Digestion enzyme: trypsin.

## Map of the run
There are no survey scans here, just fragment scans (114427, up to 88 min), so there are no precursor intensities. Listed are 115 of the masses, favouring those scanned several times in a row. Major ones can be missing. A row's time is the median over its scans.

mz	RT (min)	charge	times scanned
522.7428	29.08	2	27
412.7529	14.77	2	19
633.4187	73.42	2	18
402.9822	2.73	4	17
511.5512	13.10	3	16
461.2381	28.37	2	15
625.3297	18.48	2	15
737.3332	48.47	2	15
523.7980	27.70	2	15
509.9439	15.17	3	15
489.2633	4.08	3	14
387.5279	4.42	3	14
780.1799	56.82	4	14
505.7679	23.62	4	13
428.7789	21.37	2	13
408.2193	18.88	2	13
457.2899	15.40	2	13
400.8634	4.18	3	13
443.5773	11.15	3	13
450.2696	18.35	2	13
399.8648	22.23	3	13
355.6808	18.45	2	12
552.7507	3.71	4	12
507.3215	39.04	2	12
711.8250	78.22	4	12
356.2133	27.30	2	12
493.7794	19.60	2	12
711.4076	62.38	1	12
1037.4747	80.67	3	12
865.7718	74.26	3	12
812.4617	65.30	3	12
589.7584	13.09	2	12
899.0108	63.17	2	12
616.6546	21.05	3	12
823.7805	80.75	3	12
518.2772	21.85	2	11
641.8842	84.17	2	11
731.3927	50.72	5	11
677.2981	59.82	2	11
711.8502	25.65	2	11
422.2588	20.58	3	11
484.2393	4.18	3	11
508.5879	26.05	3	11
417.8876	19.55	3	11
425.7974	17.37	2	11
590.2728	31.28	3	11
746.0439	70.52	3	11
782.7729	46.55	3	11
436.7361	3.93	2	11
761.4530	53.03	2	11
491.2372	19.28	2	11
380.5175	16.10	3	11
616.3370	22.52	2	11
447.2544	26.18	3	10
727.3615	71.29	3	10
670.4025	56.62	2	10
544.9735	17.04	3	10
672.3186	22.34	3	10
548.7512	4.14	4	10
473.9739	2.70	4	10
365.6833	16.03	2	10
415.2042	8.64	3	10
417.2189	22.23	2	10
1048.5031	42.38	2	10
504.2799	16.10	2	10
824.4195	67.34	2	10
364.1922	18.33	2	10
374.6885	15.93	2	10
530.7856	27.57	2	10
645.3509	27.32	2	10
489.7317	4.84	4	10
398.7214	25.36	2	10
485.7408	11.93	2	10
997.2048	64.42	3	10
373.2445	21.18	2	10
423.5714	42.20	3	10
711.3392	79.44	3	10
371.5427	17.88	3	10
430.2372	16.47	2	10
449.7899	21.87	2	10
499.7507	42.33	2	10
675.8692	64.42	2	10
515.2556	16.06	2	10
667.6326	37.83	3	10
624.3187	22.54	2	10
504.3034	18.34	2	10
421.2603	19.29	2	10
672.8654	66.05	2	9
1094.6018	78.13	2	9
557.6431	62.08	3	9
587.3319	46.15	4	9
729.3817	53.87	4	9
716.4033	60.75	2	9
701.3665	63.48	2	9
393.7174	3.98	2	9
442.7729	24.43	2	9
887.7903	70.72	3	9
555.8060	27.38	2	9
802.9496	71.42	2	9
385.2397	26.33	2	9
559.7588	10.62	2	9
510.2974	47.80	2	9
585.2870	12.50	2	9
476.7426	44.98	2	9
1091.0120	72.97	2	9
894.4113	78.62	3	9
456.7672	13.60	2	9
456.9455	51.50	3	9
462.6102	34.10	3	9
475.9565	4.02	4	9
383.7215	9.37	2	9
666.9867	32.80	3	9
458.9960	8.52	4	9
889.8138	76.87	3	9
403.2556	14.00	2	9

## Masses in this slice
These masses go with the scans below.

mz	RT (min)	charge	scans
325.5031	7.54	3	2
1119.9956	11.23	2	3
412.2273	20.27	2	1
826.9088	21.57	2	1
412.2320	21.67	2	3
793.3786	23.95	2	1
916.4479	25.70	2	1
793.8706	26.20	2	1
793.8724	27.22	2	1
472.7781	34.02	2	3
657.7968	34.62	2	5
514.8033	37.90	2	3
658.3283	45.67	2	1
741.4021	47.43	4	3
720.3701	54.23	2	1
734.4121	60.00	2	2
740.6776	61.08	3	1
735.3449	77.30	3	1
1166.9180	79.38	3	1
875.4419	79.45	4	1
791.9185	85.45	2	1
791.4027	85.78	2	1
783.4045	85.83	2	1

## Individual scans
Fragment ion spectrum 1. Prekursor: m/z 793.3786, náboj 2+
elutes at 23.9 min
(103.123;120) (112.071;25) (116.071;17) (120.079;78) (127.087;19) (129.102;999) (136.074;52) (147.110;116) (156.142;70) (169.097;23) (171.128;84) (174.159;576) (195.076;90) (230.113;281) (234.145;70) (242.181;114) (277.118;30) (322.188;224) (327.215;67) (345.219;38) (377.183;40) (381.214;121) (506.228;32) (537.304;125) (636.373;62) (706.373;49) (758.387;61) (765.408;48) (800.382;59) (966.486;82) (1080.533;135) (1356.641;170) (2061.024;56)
Assignments:
147.110,y1 +K
234.145,y2 +S
381.214,y3 +F
537.304,y5 +GV
636.373,y6 +V
765.408,y7 +E
966.486,y9 +SN
1080.533,y10 +N
1356.641,y12 +FE
230.113,b2 +TQ
377.183,b3 +F
506.228,b4 +E
129.102,y1-H2O
120.079,imm F
Best hit: TQFENSNEVGVFSK (0.99)

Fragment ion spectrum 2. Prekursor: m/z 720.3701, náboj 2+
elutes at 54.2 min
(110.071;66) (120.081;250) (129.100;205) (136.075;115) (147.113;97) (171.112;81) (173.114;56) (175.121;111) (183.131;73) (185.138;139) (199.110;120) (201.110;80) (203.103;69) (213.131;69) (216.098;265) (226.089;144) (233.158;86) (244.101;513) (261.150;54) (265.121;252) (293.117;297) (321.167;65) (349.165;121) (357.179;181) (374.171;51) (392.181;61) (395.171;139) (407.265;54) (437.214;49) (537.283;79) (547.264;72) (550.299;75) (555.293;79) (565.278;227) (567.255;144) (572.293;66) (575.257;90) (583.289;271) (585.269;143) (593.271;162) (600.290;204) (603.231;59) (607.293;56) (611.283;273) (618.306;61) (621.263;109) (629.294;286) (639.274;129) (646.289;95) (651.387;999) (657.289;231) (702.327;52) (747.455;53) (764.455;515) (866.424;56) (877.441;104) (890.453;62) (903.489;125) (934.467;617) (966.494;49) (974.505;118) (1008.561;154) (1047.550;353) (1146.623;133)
Assignments:
175.121,y1 +R
877.441,y7
934.467,y8 +G
1047.550,y9 +L
1146.623,y10 +V
293.117,b2 +EY
392.181,b3 +V
374.171,b3-H2O
265.121,a2
136.075,imm Y
Best hit: EYVLGLSMELER isolated at M+1 (0.75)

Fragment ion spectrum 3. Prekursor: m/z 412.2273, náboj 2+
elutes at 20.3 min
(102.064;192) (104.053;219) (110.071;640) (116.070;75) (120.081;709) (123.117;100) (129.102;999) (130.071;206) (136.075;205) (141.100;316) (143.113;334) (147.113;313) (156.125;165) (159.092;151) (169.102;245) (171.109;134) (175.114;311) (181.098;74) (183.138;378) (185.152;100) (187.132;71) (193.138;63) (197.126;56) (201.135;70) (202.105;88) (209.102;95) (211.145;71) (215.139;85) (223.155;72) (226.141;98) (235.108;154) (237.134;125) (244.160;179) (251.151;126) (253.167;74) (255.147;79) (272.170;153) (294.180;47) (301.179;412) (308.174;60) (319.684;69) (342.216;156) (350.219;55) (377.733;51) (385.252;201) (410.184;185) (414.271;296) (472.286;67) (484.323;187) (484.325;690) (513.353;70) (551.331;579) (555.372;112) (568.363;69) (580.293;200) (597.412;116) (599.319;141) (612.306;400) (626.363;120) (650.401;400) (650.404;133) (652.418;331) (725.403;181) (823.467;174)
Assignments:
147.113,y1 +K
414.271,y4 +LGP
551.331,y5 +H
650.401,y6 +V
410.184,b3 +[Acetyl]-MVH
580.293,b5 +LG
129.102,y1-H2O
308.174,internal HLG
350.219,internal VHL
104.053,imm M
110.071,imm H
Best hit: [Acetyl]-MVHLGPK (0.98)

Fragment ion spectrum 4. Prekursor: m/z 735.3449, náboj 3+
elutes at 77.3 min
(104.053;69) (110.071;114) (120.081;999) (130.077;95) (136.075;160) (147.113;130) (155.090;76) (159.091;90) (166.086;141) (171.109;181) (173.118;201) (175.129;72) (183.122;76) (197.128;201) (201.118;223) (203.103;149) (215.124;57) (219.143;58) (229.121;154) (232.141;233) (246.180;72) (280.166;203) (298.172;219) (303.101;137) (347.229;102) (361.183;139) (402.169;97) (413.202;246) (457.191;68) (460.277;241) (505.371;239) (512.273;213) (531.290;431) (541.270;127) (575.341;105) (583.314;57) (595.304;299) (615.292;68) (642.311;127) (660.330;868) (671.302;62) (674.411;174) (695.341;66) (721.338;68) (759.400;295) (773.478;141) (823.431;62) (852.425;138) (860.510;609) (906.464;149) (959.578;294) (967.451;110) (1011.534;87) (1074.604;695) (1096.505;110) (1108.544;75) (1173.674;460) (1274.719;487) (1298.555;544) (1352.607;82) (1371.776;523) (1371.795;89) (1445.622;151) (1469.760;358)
Assignments:
232.141,y2 +GR
361.183,y3 +E
531.290,y5 +AV
660.330,y6 +E
759.400,y7 +V
906.464,y8 +F
1352.607,y12
303.101,b2 +[Acetyl]-ME
402.169,b3 +V
852.425,b7
967.451,b8 +D
1096.505,b9 +E
1298.555,b11 +SD
1445.622,b12 +F
721.338,b6-H2O
104.053,imm M
110.071,imm H
120.081,imm F
Best hit: [Acetyl]-MEVVTHIDESDFVEAVEGR (0.99)

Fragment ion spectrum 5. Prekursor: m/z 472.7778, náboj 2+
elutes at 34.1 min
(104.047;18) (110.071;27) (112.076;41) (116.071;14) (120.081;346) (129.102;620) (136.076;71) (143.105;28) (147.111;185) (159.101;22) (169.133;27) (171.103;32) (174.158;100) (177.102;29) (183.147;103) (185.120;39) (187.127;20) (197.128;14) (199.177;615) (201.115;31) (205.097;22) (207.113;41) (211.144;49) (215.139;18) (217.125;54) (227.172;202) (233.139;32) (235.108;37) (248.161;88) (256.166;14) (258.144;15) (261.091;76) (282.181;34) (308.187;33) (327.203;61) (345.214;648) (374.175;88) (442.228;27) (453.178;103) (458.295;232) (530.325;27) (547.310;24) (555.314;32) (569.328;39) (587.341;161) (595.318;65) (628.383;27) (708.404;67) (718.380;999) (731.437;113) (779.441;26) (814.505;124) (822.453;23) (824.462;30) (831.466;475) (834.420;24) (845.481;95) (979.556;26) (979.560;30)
Assignments:
147.111,y1 +K
248.161,y2 +T
345.214,y3 +P
458.295,y4 +L
587.341,y5 +E
718.380,y6 +M
831.466,y7 +L
227.172,b2 +IL
129.102,y1-H2O
327.203,y3-H2O
569.328,y5-H2O
199.177,a2
183.147,internal LP-CO
211.144,internal LP
261.091,internal ME
374.175,internal LME
Best hit: ILMELPTK (0.99)

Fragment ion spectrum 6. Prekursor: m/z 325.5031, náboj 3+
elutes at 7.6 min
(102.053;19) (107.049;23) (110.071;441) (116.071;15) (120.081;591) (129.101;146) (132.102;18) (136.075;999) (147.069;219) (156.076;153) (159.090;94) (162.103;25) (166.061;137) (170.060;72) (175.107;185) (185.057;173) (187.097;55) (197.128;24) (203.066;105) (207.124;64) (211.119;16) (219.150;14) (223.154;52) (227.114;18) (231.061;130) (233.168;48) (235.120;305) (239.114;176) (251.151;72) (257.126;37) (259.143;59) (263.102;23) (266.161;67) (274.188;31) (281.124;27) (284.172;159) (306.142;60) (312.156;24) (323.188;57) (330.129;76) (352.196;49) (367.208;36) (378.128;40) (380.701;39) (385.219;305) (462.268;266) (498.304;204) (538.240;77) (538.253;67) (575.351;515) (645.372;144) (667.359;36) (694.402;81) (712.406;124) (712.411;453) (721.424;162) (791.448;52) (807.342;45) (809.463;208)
Assignments:
284.172,y2 +HK
385.219,y3 +T
498.304,y4 +I
645.372,y5 +F
323.188,y5(2+)
380.701,y6(2+) +D
330.129,b3 +VDD
129.101,y1-H2O
266.161,y2-H2O
367.208,y3-H2O
352.196,internal ITH
378.128,internal DDF
110.071,imm H
120.081,imm F
Best hit: VDDFITHK (0.99)

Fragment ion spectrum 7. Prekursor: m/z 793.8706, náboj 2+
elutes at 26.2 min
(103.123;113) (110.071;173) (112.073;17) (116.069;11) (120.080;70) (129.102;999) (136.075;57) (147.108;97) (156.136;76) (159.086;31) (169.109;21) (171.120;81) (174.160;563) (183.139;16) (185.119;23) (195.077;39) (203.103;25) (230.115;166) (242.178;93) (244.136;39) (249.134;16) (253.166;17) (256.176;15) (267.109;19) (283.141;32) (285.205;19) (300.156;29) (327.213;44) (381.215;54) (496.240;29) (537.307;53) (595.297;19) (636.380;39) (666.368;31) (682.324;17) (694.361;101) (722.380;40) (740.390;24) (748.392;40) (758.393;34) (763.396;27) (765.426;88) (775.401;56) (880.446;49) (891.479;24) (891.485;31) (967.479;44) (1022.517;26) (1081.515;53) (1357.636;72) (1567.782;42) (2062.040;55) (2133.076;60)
Compared with scan 1, this peptide measures about 0.98 Da heavier. The peaks in common include scan 1's b2, y3, y5, y6 and y7. Shifted by that mass: scan 1's y9 to 967.479, y10 to 1081.515, y12 to 1357.636.
Assignments:
381.215,y3 +FSK
537.307,y5 +GV
636.380,y6 +V
765.426,y7 +E
880.446,y8 +N[Deamidated]
967.479,y9 +S
1081.515,y10 +N
1357.636,y12 +FE
230.115,b2 +TQ
129.102,y1-H2O
748.392,y7-NH3
120.080,imm F
Best hit: TQFENSN[Deamidated]EVGVFSK (0.98)

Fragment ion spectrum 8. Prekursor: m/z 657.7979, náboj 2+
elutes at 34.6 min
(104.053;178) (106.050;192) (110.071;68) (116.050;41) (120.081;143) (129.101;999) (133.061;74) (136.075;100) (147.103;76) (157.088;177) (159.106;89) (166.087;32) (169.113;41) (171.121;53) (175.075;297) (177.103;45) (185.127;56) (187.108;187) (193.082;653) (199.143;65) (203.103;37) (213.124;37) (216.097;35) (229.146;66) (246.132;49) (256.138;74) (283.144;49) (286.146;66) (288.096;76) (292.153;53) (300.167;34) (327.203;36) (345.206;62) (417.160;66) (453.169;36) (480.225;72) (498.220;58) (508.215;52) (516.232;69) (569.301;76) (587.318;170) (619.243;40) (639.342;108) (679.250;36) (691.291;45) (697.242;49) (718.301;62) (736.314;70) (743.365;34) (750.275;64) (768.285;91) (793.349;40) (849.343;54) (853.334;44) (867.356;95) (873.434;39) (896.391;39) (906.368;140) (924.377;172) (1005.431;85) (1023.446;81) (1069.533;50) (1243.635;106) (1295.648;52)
Assignments:
106.050,y1 +S
193.082,y2 +S
292.153,y3 +V
853.334,b8
924.377,b9 +A
1023.446,b10 +V
906.368,b9-H2O
1005.431,b10-H2O
129.101,a2
187.108,internal VS
199.143,internal VV
417.160,internal TEDA
104.053,imm M
136.075,imm Y
Best hit: GVMGYTEDAVVSS (0.99)

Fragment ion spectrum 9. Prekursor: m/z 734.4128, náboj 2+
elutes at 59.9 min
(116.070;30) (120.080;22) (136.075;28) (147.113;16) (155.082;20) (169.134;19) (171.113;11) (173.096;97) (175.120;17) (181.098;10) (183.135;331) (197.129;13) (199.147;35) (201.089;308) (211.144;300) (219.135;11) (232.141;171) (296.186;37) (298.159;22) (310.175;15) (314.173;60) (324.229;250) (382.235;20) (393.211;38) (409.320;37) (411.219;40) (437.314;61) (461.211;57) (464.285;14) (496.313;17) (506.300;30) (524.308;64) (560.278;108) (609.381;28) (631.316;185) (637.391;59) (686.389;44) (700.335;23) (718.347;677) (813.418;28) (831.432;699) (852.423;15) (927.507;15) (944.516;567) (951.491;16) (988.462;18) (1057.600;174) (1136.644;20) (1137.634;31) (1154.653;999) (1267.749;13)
Assignments:
175.120,y1 +R
232.141,y2 +G
461.211,y4 +ND
560.278,y5 +V
631.316,y6 +A
718.347,y7 +S
831.432,y8 +L
944.516,y9 +L
1057.600,y10 +L
1154.653,y11 +P
201.089,b2 +EA
314.173,b3 +L
411.219,b4 +P
524.308,b5 +L
637.391,b6 +L
700.335,y7-H2O
813.418,y8-H2O
1136.644,y11-H2O
1137.634,y11-NH3
393.211,b4-H2O
506.300,b5-H2O
496.313,a5
171.113,internal AV
211.144,internal LP
324.229,internal LPL
437.314,internal LPLL
Best hit: EALPLLLSAVNDGR (0.99)

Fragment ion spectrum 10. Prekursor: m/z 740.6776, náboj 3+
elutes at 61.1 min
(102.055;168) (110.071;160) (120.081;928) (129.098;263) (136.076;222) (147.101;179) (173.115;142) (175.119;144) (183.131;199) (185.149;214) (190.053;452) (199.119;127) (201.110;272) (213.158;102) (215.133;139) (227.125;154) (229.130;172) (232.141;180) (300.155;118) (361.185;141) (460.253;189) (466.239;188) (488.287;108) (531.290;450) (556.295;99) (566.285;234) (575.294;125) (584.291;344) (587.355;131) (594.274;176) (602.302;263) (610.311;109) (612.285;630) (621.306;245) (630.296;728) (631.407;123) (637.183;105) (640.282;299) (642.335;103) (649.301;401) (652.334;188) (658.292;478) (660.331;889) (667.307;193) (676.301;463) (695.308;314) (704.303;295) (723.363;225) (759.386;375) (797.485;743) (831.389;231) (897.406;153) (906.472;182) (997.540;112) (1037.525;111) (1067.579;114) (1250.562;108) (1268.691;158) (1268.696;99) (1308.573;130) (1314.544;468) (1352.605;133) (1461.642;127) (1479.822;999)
Against scan 4, the neutral mass is about 16.00 Da heavier. The peaks in common include that scan's y2, y3, y5, y6, y8 and y12. Shifted by that mass: scan 4's b11 to 1314.544, b12 to 1461.642.
Assignments:
175.119,y1 +R
232.141,y2 +G
361.185,y3 +E
460.253,y4 +V
531.290,y5 +A
660.331,y6 +E
906.472,y8 +FV
1352.605,y12
190.053,b1 +[Acetyl]-M[Oxidation]
1314.544,b11
1461.642,b12 +F
1250.562,b11-CH4SO
300.155,internal VEA
102.055,imm E
110.071,imm H
120.081,imm F
Best hit: [Acetyl]-M[Oxidation]EVVTHIDESDFVEAVEGR (0.99)

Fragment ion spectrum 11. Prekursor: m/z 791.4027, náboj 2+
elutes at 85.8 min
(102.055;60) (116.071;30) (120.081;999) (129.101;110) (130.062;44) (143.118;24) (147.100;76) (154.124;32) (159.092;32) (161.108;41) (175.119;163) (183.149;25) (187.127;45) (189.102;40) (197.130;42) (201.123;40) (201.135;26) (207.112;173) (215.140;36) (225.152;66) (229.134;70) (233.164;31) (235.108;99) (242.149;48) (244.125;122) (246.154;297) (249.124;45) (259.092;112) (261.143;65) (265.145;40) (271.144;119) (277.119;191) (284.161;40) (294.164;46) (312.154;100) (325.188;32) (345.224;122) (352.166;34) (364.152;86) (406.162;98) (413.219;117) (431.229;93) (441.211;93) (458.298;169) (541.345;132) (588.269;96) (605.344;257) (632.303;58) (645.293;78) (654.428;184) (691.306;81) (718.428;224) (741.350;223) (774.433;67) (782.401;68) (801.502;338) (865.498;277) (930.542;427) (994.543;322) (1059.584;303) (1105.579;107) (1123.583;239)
Assignments:
175.119,y1 +R
246.154,y2 +A
345.224,y3 +V
605.344,y5 +M[Oxidation]L
718.428,y6 +I
865.498,y7 +F
994.543,y8 +E
1123.583,y9 +E
312.154,b3 +[Gln->pyro-Glu]-QLS
588.269,b5 +FE
541.345,y5-CH4SO
654.428,y6-CH4SO
801.502,y7-CH4SO
930.542,y8-CH4SO
1059.584,y9-CH4SO
1105.579,y9-H2O
207.112,b2-H2O
441.211,b4-H2O
197.130,a2
284.161,a3
782.401,p-H2O(2+)
201.123,internal LS
235.108,internal SF
249.124,internal FE-CO
259.092,internal EE
277.119,internal FE
364.152,internal SFE
406.162,internal FEE
431.229,internal M[Oxidation]LVA
102.055,imm E
120.081,imm F
Best hit: [Gln->pyro-Glu]-QLSFEEFIM[Oxidation]LVAR (0.99)

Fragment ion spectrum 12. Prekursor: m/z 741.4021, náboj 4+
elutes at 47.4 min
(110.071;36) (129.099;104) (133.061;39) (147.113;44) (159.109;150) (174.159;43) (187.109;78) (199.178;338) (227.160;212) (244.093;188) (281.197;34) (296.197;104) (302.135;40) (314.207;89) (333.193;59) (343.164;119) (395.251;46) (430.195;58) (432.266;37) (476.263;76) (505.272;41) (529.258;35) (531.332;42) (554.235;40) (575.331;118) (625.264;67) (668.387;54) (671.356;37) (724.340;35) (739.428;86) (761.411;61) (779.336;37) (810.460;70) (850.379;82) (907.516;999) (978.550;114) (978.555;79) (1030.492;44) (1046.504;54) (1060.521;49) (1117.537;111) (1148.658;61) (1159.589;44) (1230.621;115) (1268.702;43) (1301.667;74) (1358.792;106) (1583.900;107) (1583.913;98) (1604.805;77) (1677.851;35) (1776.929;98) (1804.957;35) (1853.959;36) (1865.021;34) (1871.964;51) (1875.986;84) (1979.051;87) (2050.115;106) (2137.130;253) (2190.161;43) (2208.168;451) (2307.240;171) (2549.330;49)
Assignments:
147.113,y1 +K
333.193,y2 +W
432.266,y3 +V
531.332,y4 +V
668.387,y5 +H
739.428,y6 +A
810.460,y7 +A
907.516,y8 +P
978.550,y9 +A
1148.658,y11 +GL
1358.792,y13 +PL
1583.900,y16 +PGA
1865.021,y19 +SGH
1979.051,y20 +N
2050.115,y21 +A
2137.130,y22 +S
2208.168,y23 +A
2307.240,y24 +V
314.207,b3 +LLS
1604.805,b17
1871.964,b20 +PLG
2190.161,y23-H2O
296.197,b3-H2O
1853.959,b20-H2O
199.178,a2
187.109,internal SV
244.093,internal DQ
302.135,internal SVD
343.164,internal VDQ
430.195,internal SVDQ
476.263,internal PAAHV
575.331,internal PAAHVV
110.071,imm H
Best hit: LLSVDQVASANSGHPGAPLGLAPAAHVVWK (0.99)

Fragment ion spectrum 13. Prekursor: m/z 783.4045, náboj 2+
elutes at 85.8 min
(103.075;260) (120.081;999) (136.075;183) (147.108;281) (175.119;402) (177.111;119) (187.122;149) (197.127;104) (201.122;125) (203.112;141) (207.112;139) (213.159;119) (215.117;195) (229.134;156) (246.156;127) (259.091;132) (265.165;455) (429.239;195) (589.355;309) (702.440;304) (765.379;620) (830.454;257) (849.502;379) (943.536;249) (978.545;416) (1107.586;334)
Against scan 11, the neutral mass is about 16.00 Da lighter. Shared peaks include that scan's y1 and y2. Shifted by that mass: that scan's y5 to 589.355, y6 to 702.440, y7 to 849.502, y8 to 978.545, y9 to 1107.586.
Assignments:
175.119,y1 +R
246.156,y2 +A
589.355,y5 +MLV
702.440,y6 +I
849.502,y7 +F
978.545,y8 +E
1107.586,y9 +E
207.112,b2-H2O
197.127,a2
201.122,internal LS
213.159,internal LV
259.091,internal EE
120.081,imm F
Best hit: [Gln->pyro-Glu]-QLSFEEFIMLVAR (0.99)

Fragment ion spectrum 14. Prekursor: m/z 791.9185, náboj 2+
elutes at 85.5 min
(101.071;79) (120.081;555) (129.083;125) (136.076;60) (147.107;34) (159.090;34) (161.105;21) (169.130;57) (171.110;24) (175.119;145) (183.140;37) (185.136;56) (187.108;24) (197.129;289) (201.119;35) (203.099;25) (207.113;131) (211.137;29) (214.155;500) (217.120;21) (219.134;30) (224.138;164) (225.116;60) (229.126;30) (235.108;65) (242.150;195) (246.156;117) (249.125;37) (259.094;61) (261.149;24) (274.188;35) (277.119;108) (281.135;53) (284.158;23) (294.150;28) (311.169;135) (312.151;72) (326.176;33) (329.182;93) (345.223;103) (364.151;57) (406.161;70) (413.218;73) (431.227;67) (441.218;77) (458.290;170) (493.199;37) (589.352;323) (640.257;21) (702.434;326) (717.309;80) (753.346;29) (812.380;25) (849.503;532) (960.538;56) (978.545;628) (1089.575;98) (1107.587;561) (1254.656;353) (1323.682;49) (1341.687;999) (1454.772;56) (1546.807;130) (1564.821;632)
Compared with scan 13, this peptide measures about 17.03 Da heavier. Recurring here: scan 13's y1, y2, y5, y6, y7, y8 and y9.
Assignments:
175.119,y1 +R
246.156,y2 +A
345.223,y3 +V
589.352,y5 +ML
702.434,y6 +I
849.503,y7 +F
978.545,y8 +E
1107.587,y9 +E
1254.656,y10 +F
1341.687,y11 +S
1454.772,y12 +L
242.150,b2 +QL
329.182,b3 +S
960.538,y8-H2O
1089.575,y9-H2O
1323.682,y11-H2O
224.138,b2-H2O
311.169,b3-H2O
717.309,b6-NH3
101.071,a1
214.155,a2
207.113,internal SF-CO
235.108,internal SF
249.125,internal FE-CO
259.094,internal EE
277.119,internal FE
364.151,internal SFE
406.161,internal FEE
120.081,imm F
Best hit: QLSFEEFIMLVAR (0.99)

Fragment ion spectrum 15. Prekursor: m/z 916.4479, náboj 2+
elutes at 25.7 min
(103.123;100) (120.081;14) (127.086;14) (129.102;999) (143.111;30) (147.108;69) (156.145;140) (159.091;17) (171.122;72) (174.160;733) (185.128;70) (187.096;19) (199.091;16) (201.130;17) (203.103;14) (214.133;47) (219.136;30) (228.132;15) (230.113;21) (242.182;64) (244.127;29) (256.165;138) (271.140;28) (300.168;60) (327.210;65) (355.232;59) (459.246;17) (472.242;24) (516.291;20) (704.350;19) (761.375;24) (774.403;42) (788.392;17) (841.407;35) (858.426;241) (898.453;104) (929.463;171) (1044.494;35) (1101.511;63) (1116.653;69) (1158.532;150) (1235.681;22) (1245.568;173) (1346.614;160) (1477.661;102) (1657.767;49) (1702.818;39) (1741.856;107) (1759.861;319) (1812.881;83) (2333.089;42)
Assignments:
704.350,y6
761.375,y7 +G
858.426,y8 +P
929.463,y9 +A
1044.494,y10 +D
1101.511,y11 +G
1158.532,y12 +G
1245.568,y13 +S
1346.614,y14 +T
1477.661,y15 +M
185.128,b2 +AI
256.165,b3 +A
355.232,b4 +V
788.392,b9
1657.767,b18
Best hit: AIAVMTSGGDAPGMNANVR (0.90)

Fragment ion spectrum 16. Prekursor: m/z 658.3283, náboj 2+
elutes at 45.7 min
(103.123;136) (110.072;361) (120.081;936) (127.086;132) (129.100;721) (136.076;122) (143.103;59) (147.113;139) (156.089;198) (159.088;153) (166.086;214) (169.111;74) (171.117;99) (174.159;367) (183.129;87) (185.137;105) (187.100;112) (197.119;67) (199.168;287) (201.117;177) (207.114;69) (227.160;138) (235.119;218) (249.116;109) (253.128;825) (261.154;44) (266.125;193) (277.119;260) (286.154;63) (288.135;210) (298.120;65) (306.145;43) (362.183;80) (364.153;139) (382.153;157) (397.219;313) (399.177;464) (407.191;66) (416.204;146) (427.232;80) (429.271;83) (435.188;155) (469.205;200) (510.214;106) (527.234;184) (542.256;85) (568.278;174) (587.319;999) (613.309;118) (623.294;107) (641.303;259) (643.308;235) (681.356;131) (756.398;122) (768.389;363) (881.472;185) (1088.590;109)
Assignments:
253.128,y2 +PH
469.205,y4 +SE
568.278,y5 +V
681.356,y6 +L
768.389,y7 +S
881.472,y8 +I
306.145,b3 +ASF
435.188,b4 +E
235.119,y2-H2O
288.135,b3-H2O
407.191,a4
364.153,internal SFE
110.072,imm H
120.081,imm F
Best hit: ASFEISLVSEPH (0.99)

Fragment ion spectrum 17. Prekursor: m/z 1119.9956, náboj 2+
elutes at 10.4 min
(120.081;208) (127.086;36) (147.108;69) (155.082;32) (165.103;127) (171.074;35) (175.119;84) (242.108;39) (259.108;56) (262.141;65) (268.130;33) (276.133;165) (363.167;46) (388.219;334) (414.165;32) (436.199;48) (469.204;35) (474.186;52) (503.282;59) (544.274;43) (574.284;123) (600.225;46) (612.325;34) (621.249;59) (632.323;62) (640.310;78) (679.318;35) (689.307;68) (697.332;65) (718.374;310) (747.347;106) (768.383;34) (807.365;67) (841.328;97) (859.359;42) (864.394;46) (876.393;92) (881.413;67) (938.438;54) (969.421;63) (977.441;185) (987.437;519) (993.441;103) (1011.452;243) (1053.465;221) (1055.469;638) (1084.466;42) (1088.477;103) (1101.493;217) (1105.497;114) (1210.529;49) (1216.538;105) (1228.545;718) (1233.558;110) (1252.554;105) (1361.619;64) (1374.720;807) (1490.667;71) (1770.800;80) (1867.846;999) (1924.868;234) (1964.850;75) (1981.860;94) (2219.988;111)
Assignments:
262.141,y2 +DK
503.282,y4 +LQ
632.323,y5 +E
747.347,y6 +D
876.393,y7 +E
977.441,y8 +T
1105.497,y9 +Q
1233.558,y10 +Q
1361.619,y11 +Q
1490.667,y12 +E
1981.860,y16
859.359,y7-NH3
1088.477,y9-NH3
1216.538,y10-NH3
1964.850,y16-NH3
363.167,internal FQS
474.186,internal QSEE
120.081,imm F
Best hit: EKFQSEEQQQTEDELQDK (0.90)

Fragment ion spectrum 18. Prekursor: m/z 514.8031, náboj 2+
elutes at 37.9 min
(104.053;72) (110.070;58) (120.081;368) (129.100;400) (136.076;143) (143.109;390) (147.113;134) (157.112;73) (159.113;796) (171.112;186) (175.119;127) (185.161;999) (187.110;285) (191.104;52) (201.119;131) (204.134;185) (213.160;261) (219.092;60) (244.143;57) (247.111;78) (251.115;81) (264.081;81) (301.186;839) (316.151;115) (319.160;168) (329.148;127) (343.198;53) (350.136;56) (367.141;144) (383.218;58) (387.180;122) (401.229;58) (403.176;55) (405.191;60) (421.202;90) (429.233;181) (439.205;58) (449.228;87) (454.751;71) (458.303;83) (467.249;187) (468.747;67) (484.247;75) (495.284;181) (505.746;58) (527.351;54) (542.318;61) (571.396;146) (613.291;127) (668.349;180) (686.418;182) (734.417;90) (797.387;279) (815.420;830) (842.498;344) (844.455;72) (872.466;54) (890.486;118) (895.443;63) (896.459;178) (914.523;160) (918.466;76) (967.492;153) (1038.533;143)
Assignments:
147.113,y1 +K
204.134,y2 +G
301.186,y3 +P
527.351,y5 +LI
842.498,y8 +SDL
187.110,b2 +SV
129.100,y1-H2O
159.113,a2
316.151,internal SDL
429.233,internal SDLL
Best hit: SVSDLLIPGK (0.98)

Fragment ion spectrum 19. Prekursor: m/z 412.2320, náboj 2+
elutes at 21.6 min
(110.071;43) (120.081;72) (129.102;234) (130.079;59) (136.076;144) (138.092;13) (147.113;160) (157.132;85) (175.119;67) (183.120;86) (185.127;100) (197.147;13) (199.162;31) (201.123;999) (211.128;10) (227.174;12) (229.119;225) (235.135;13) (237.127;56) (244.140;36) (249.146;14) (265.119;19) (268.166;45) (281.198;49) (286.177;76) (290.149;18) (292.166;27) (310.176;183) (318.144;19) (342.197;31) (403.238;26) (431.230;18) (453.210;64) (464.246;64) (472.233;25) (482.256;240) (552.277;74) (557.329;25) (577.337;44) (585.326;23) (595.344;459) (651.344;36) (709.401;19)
Assignments:
147.113,y1 +K
310.176,y2 +Y
482.256,y4 +AT
595.344,y5 +L
229.119,b2 +DL
342.197,b3 +L
129.102,y1-H2O
292.166,y2-H2O
464.246,y4-H2O
577.337,y5-H2O
201.123,a2
157.132,internal LA-CO
185.127,internal LA
227.174,internal LL
265.119,internal TY
268.166,internal LAT-H2O
286.177,internal LAT
136.076,imm Y
Best hit: DLLATYK (0.35)

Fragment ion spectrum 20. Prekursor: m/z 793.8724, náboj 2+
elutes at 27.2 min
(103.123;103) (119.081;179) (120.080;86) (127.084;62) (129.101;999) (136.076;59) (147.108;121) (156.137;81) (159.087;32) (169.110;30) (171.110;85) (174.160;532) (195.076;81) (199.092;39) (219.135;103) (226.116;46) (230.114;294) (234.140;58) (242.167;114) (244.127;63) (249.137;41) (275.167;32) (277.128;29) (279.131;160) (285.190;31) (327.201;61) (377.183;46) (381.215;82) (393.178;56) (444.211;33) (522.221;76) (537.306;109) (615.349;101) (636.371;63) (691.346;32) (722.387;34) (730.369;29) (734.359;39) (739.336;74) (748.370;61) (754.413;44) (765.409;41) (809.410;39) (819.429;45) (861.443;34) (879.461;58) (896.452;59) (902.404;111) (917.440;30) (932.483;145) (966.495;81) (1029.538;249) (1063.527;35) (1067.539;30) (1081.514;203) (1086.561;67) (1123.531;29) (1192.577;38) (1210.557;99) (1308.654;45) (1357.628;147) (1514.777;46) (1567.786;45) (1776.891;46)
Same precursor as scan 7. A modification may sit on another residue here, which would move the fragments between the two sites. Recurring here: scan 7's b2, y3, y5, y6, y7, y10 and y12.
Assignments:
381.215,y3 +FSK
537.306,y5 +GV
636.371,y6 +V
765.409,y7 +E
879.461,y8 +N
966.495,y9 +S
1081.514,y10 +N[Deamidated]
1210.557,y11 +E
1357.628,y12 +F
230.114,b2 +TQ
377.183,b3 +F
129.101,y1-H2O
861.443,y8-H2O
120.080,imm F
Best hit: TQFEN[Deamidated]SNEVGVFSK (0.99)

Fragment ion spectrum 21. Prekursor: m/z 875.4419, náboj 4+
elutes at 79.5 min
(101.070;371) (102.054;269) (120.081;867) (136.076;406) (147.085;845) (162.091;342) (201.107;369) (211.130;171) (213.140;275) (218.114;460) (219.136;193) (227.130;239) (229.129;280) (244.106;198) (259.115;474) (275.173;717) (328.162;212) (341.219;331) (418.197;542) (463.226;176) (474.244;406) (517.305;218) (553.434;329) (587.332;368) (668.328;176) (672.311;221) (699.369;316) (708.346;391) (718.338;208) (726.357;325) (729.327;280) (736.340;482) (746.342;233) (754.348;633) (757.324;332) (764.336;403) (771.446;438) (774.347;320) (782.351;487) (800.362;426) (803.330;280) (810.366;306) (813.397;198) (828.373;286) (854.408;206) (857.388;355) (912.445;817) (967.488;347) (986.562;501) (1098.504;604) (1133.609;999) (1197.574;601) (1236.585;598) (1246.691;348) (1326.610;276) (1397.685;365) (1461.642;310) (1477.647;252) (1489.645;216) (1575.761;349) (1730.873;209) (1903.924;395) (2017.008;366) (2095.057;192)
Assignments:
474.244,y4
587.332,y5 +L
771.446,y7 +AL
1133.609,y10 +FSQ
1246.691,y11 +I
341.219,b3 +IVQ
1098.504,b10
1197.574,b11 +V
1326.610,b12 +E
101.070,imm Q
120.081,imm F
Best hit: IVQPEATDDEVEAAISDVGGQQIFSQALLNANR (0.90)

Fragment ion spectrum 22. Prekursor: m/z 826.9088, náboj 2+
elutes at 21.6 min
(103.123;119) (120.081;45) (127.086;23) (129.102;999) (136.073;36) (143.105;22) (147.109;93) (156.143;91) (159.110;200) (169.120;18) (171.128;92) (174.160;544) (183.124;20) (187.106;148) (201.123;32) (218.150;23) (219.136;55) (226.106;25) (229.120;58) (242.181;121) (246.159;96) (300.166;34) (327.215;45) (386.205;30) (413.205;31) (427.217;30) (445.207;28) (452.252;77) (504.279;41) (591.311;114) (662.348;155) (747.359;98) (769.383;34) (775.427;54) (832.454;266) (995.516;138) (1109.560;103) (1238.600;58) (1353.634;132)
Assignments:
504.279,y4
591.311,y5 +S
662.348,y6 +A
775.427,y7 +L
832.454,y8 +G
995.516,y9 +Y
1109.560,y10 +N
1238.600,y11 +E
1353.634,y12 +D
187.106,b2 +SV
129.102,y1-H2O
386.205,y3-NH3
445.207,internal STQQ
136.073,imm Y
Best hit: SVIDENYGLASTQQK (0.99)

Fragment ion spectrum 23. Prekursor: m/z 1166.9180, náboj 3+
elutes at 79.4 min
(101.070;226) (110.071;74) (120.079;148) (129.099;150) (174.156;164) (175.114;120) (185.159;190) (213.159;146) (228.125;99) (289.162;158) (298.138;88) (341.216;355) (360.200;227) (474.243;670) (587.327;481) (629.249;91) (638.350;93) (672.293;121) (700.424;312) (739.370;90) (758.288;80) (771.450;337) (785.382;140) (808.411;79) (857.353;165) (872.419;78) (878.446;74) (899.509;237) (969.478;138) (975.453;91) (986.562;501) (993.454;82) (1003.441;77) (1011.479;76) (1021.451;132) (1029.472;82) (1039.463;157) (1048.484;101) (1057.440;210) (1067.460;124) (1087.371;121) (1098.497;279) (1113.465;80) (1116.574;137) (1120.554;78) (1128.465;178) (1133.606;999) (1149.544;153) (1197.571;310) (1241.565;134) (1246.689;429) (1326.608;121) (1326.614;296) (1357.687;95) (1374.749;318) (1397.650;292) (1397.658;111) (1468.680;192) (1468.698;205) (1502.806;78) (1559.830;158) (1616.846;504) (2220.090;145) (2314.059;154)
The same neutral mass as scan 21, at another charge and at about the same time. Shared peaks include scan 21's b10, b11, b12, y4, y5, y7, y10 and y11.
Assignments:
289.162,y2 +NR
360.200,y3 +A
474.243,y4 +N
587.327,y5 +L
771.450,y7 +AL
899.509,y8 +Q
1133.606,y10 +FS
1246.689,y11 +I
1374.749,y12 +Q
1502.806,y13 +Q
1559.830,y14 +G
1616.846,y15 +G
213.159,b2 +IV
341.216,b3 +Q
638.350,b6 +PEA
1098.497,b10
1197.571,b11 +V
1326.608,b12 +E
1397.650,b13 +A
1468.680,b14 +A
1116.574,y10-NH3
298.138,internal PEA
101.070,imm Q
120.079,imm F
Best hit: IVQPEATDDEVEAAISDVGGQQIFSQALLNANR (0.99)

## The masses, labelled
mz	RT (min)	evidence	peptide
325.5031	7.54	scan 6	VDDFITHK
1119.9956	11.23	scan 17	EKFQSEEQQQTEDELQDK
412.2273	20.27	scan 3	[Acetyl]-MVHLGPK
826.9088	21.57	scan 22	SVIDENYGLASTQQK
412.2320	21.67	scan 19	DLLATYK (only a guess)
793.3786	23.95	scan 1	TQFENSNEVGVFSK
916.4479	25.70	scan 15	AIAVMTSGGDAPGMNANVR
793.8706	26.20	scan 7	TQFENSN[Deamidated]EVGVFSK
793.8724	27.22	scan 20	TQFEN[Deamidated]SNEVGVFSK
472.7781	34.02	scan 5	ILMELPTK
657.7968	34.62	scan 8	GVMGYTEDAVVSS
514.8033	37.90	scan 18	SVSDLLIPGK
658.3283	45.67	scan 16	ASFEISLVSEPH
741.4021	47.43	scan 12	LLSVDQVASANSGHPGAPLGLAPAAHVVWK
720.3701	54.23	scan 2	EYVLGLSMELER isolated at M+1 (uncertain)
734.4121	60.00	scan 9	EALPLLLSAVNDGR
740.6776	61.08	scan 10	[Acetyl]-M[Oxidation]EVVTHIDESDFVEAVEGR
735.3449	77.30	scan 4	[Acetyl]-MEVVTHIDESDFVEAVEGR
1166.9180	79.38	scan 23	IVQPEATDDEVEAAISDVGGQQIFSQALLNANR
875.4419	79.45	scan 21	IVQPEATDDEVEAAISDVGGQQIFSQALLNANR
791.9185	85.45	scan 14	QLSFEEFIMLVAR
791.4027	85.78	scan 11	[Gln->pyro-Glu]-QLSFEEFIM[Oxidation]LVAR
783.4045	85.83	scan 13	[Gln->pyro-Glu]-QLSFEEFIMLVAR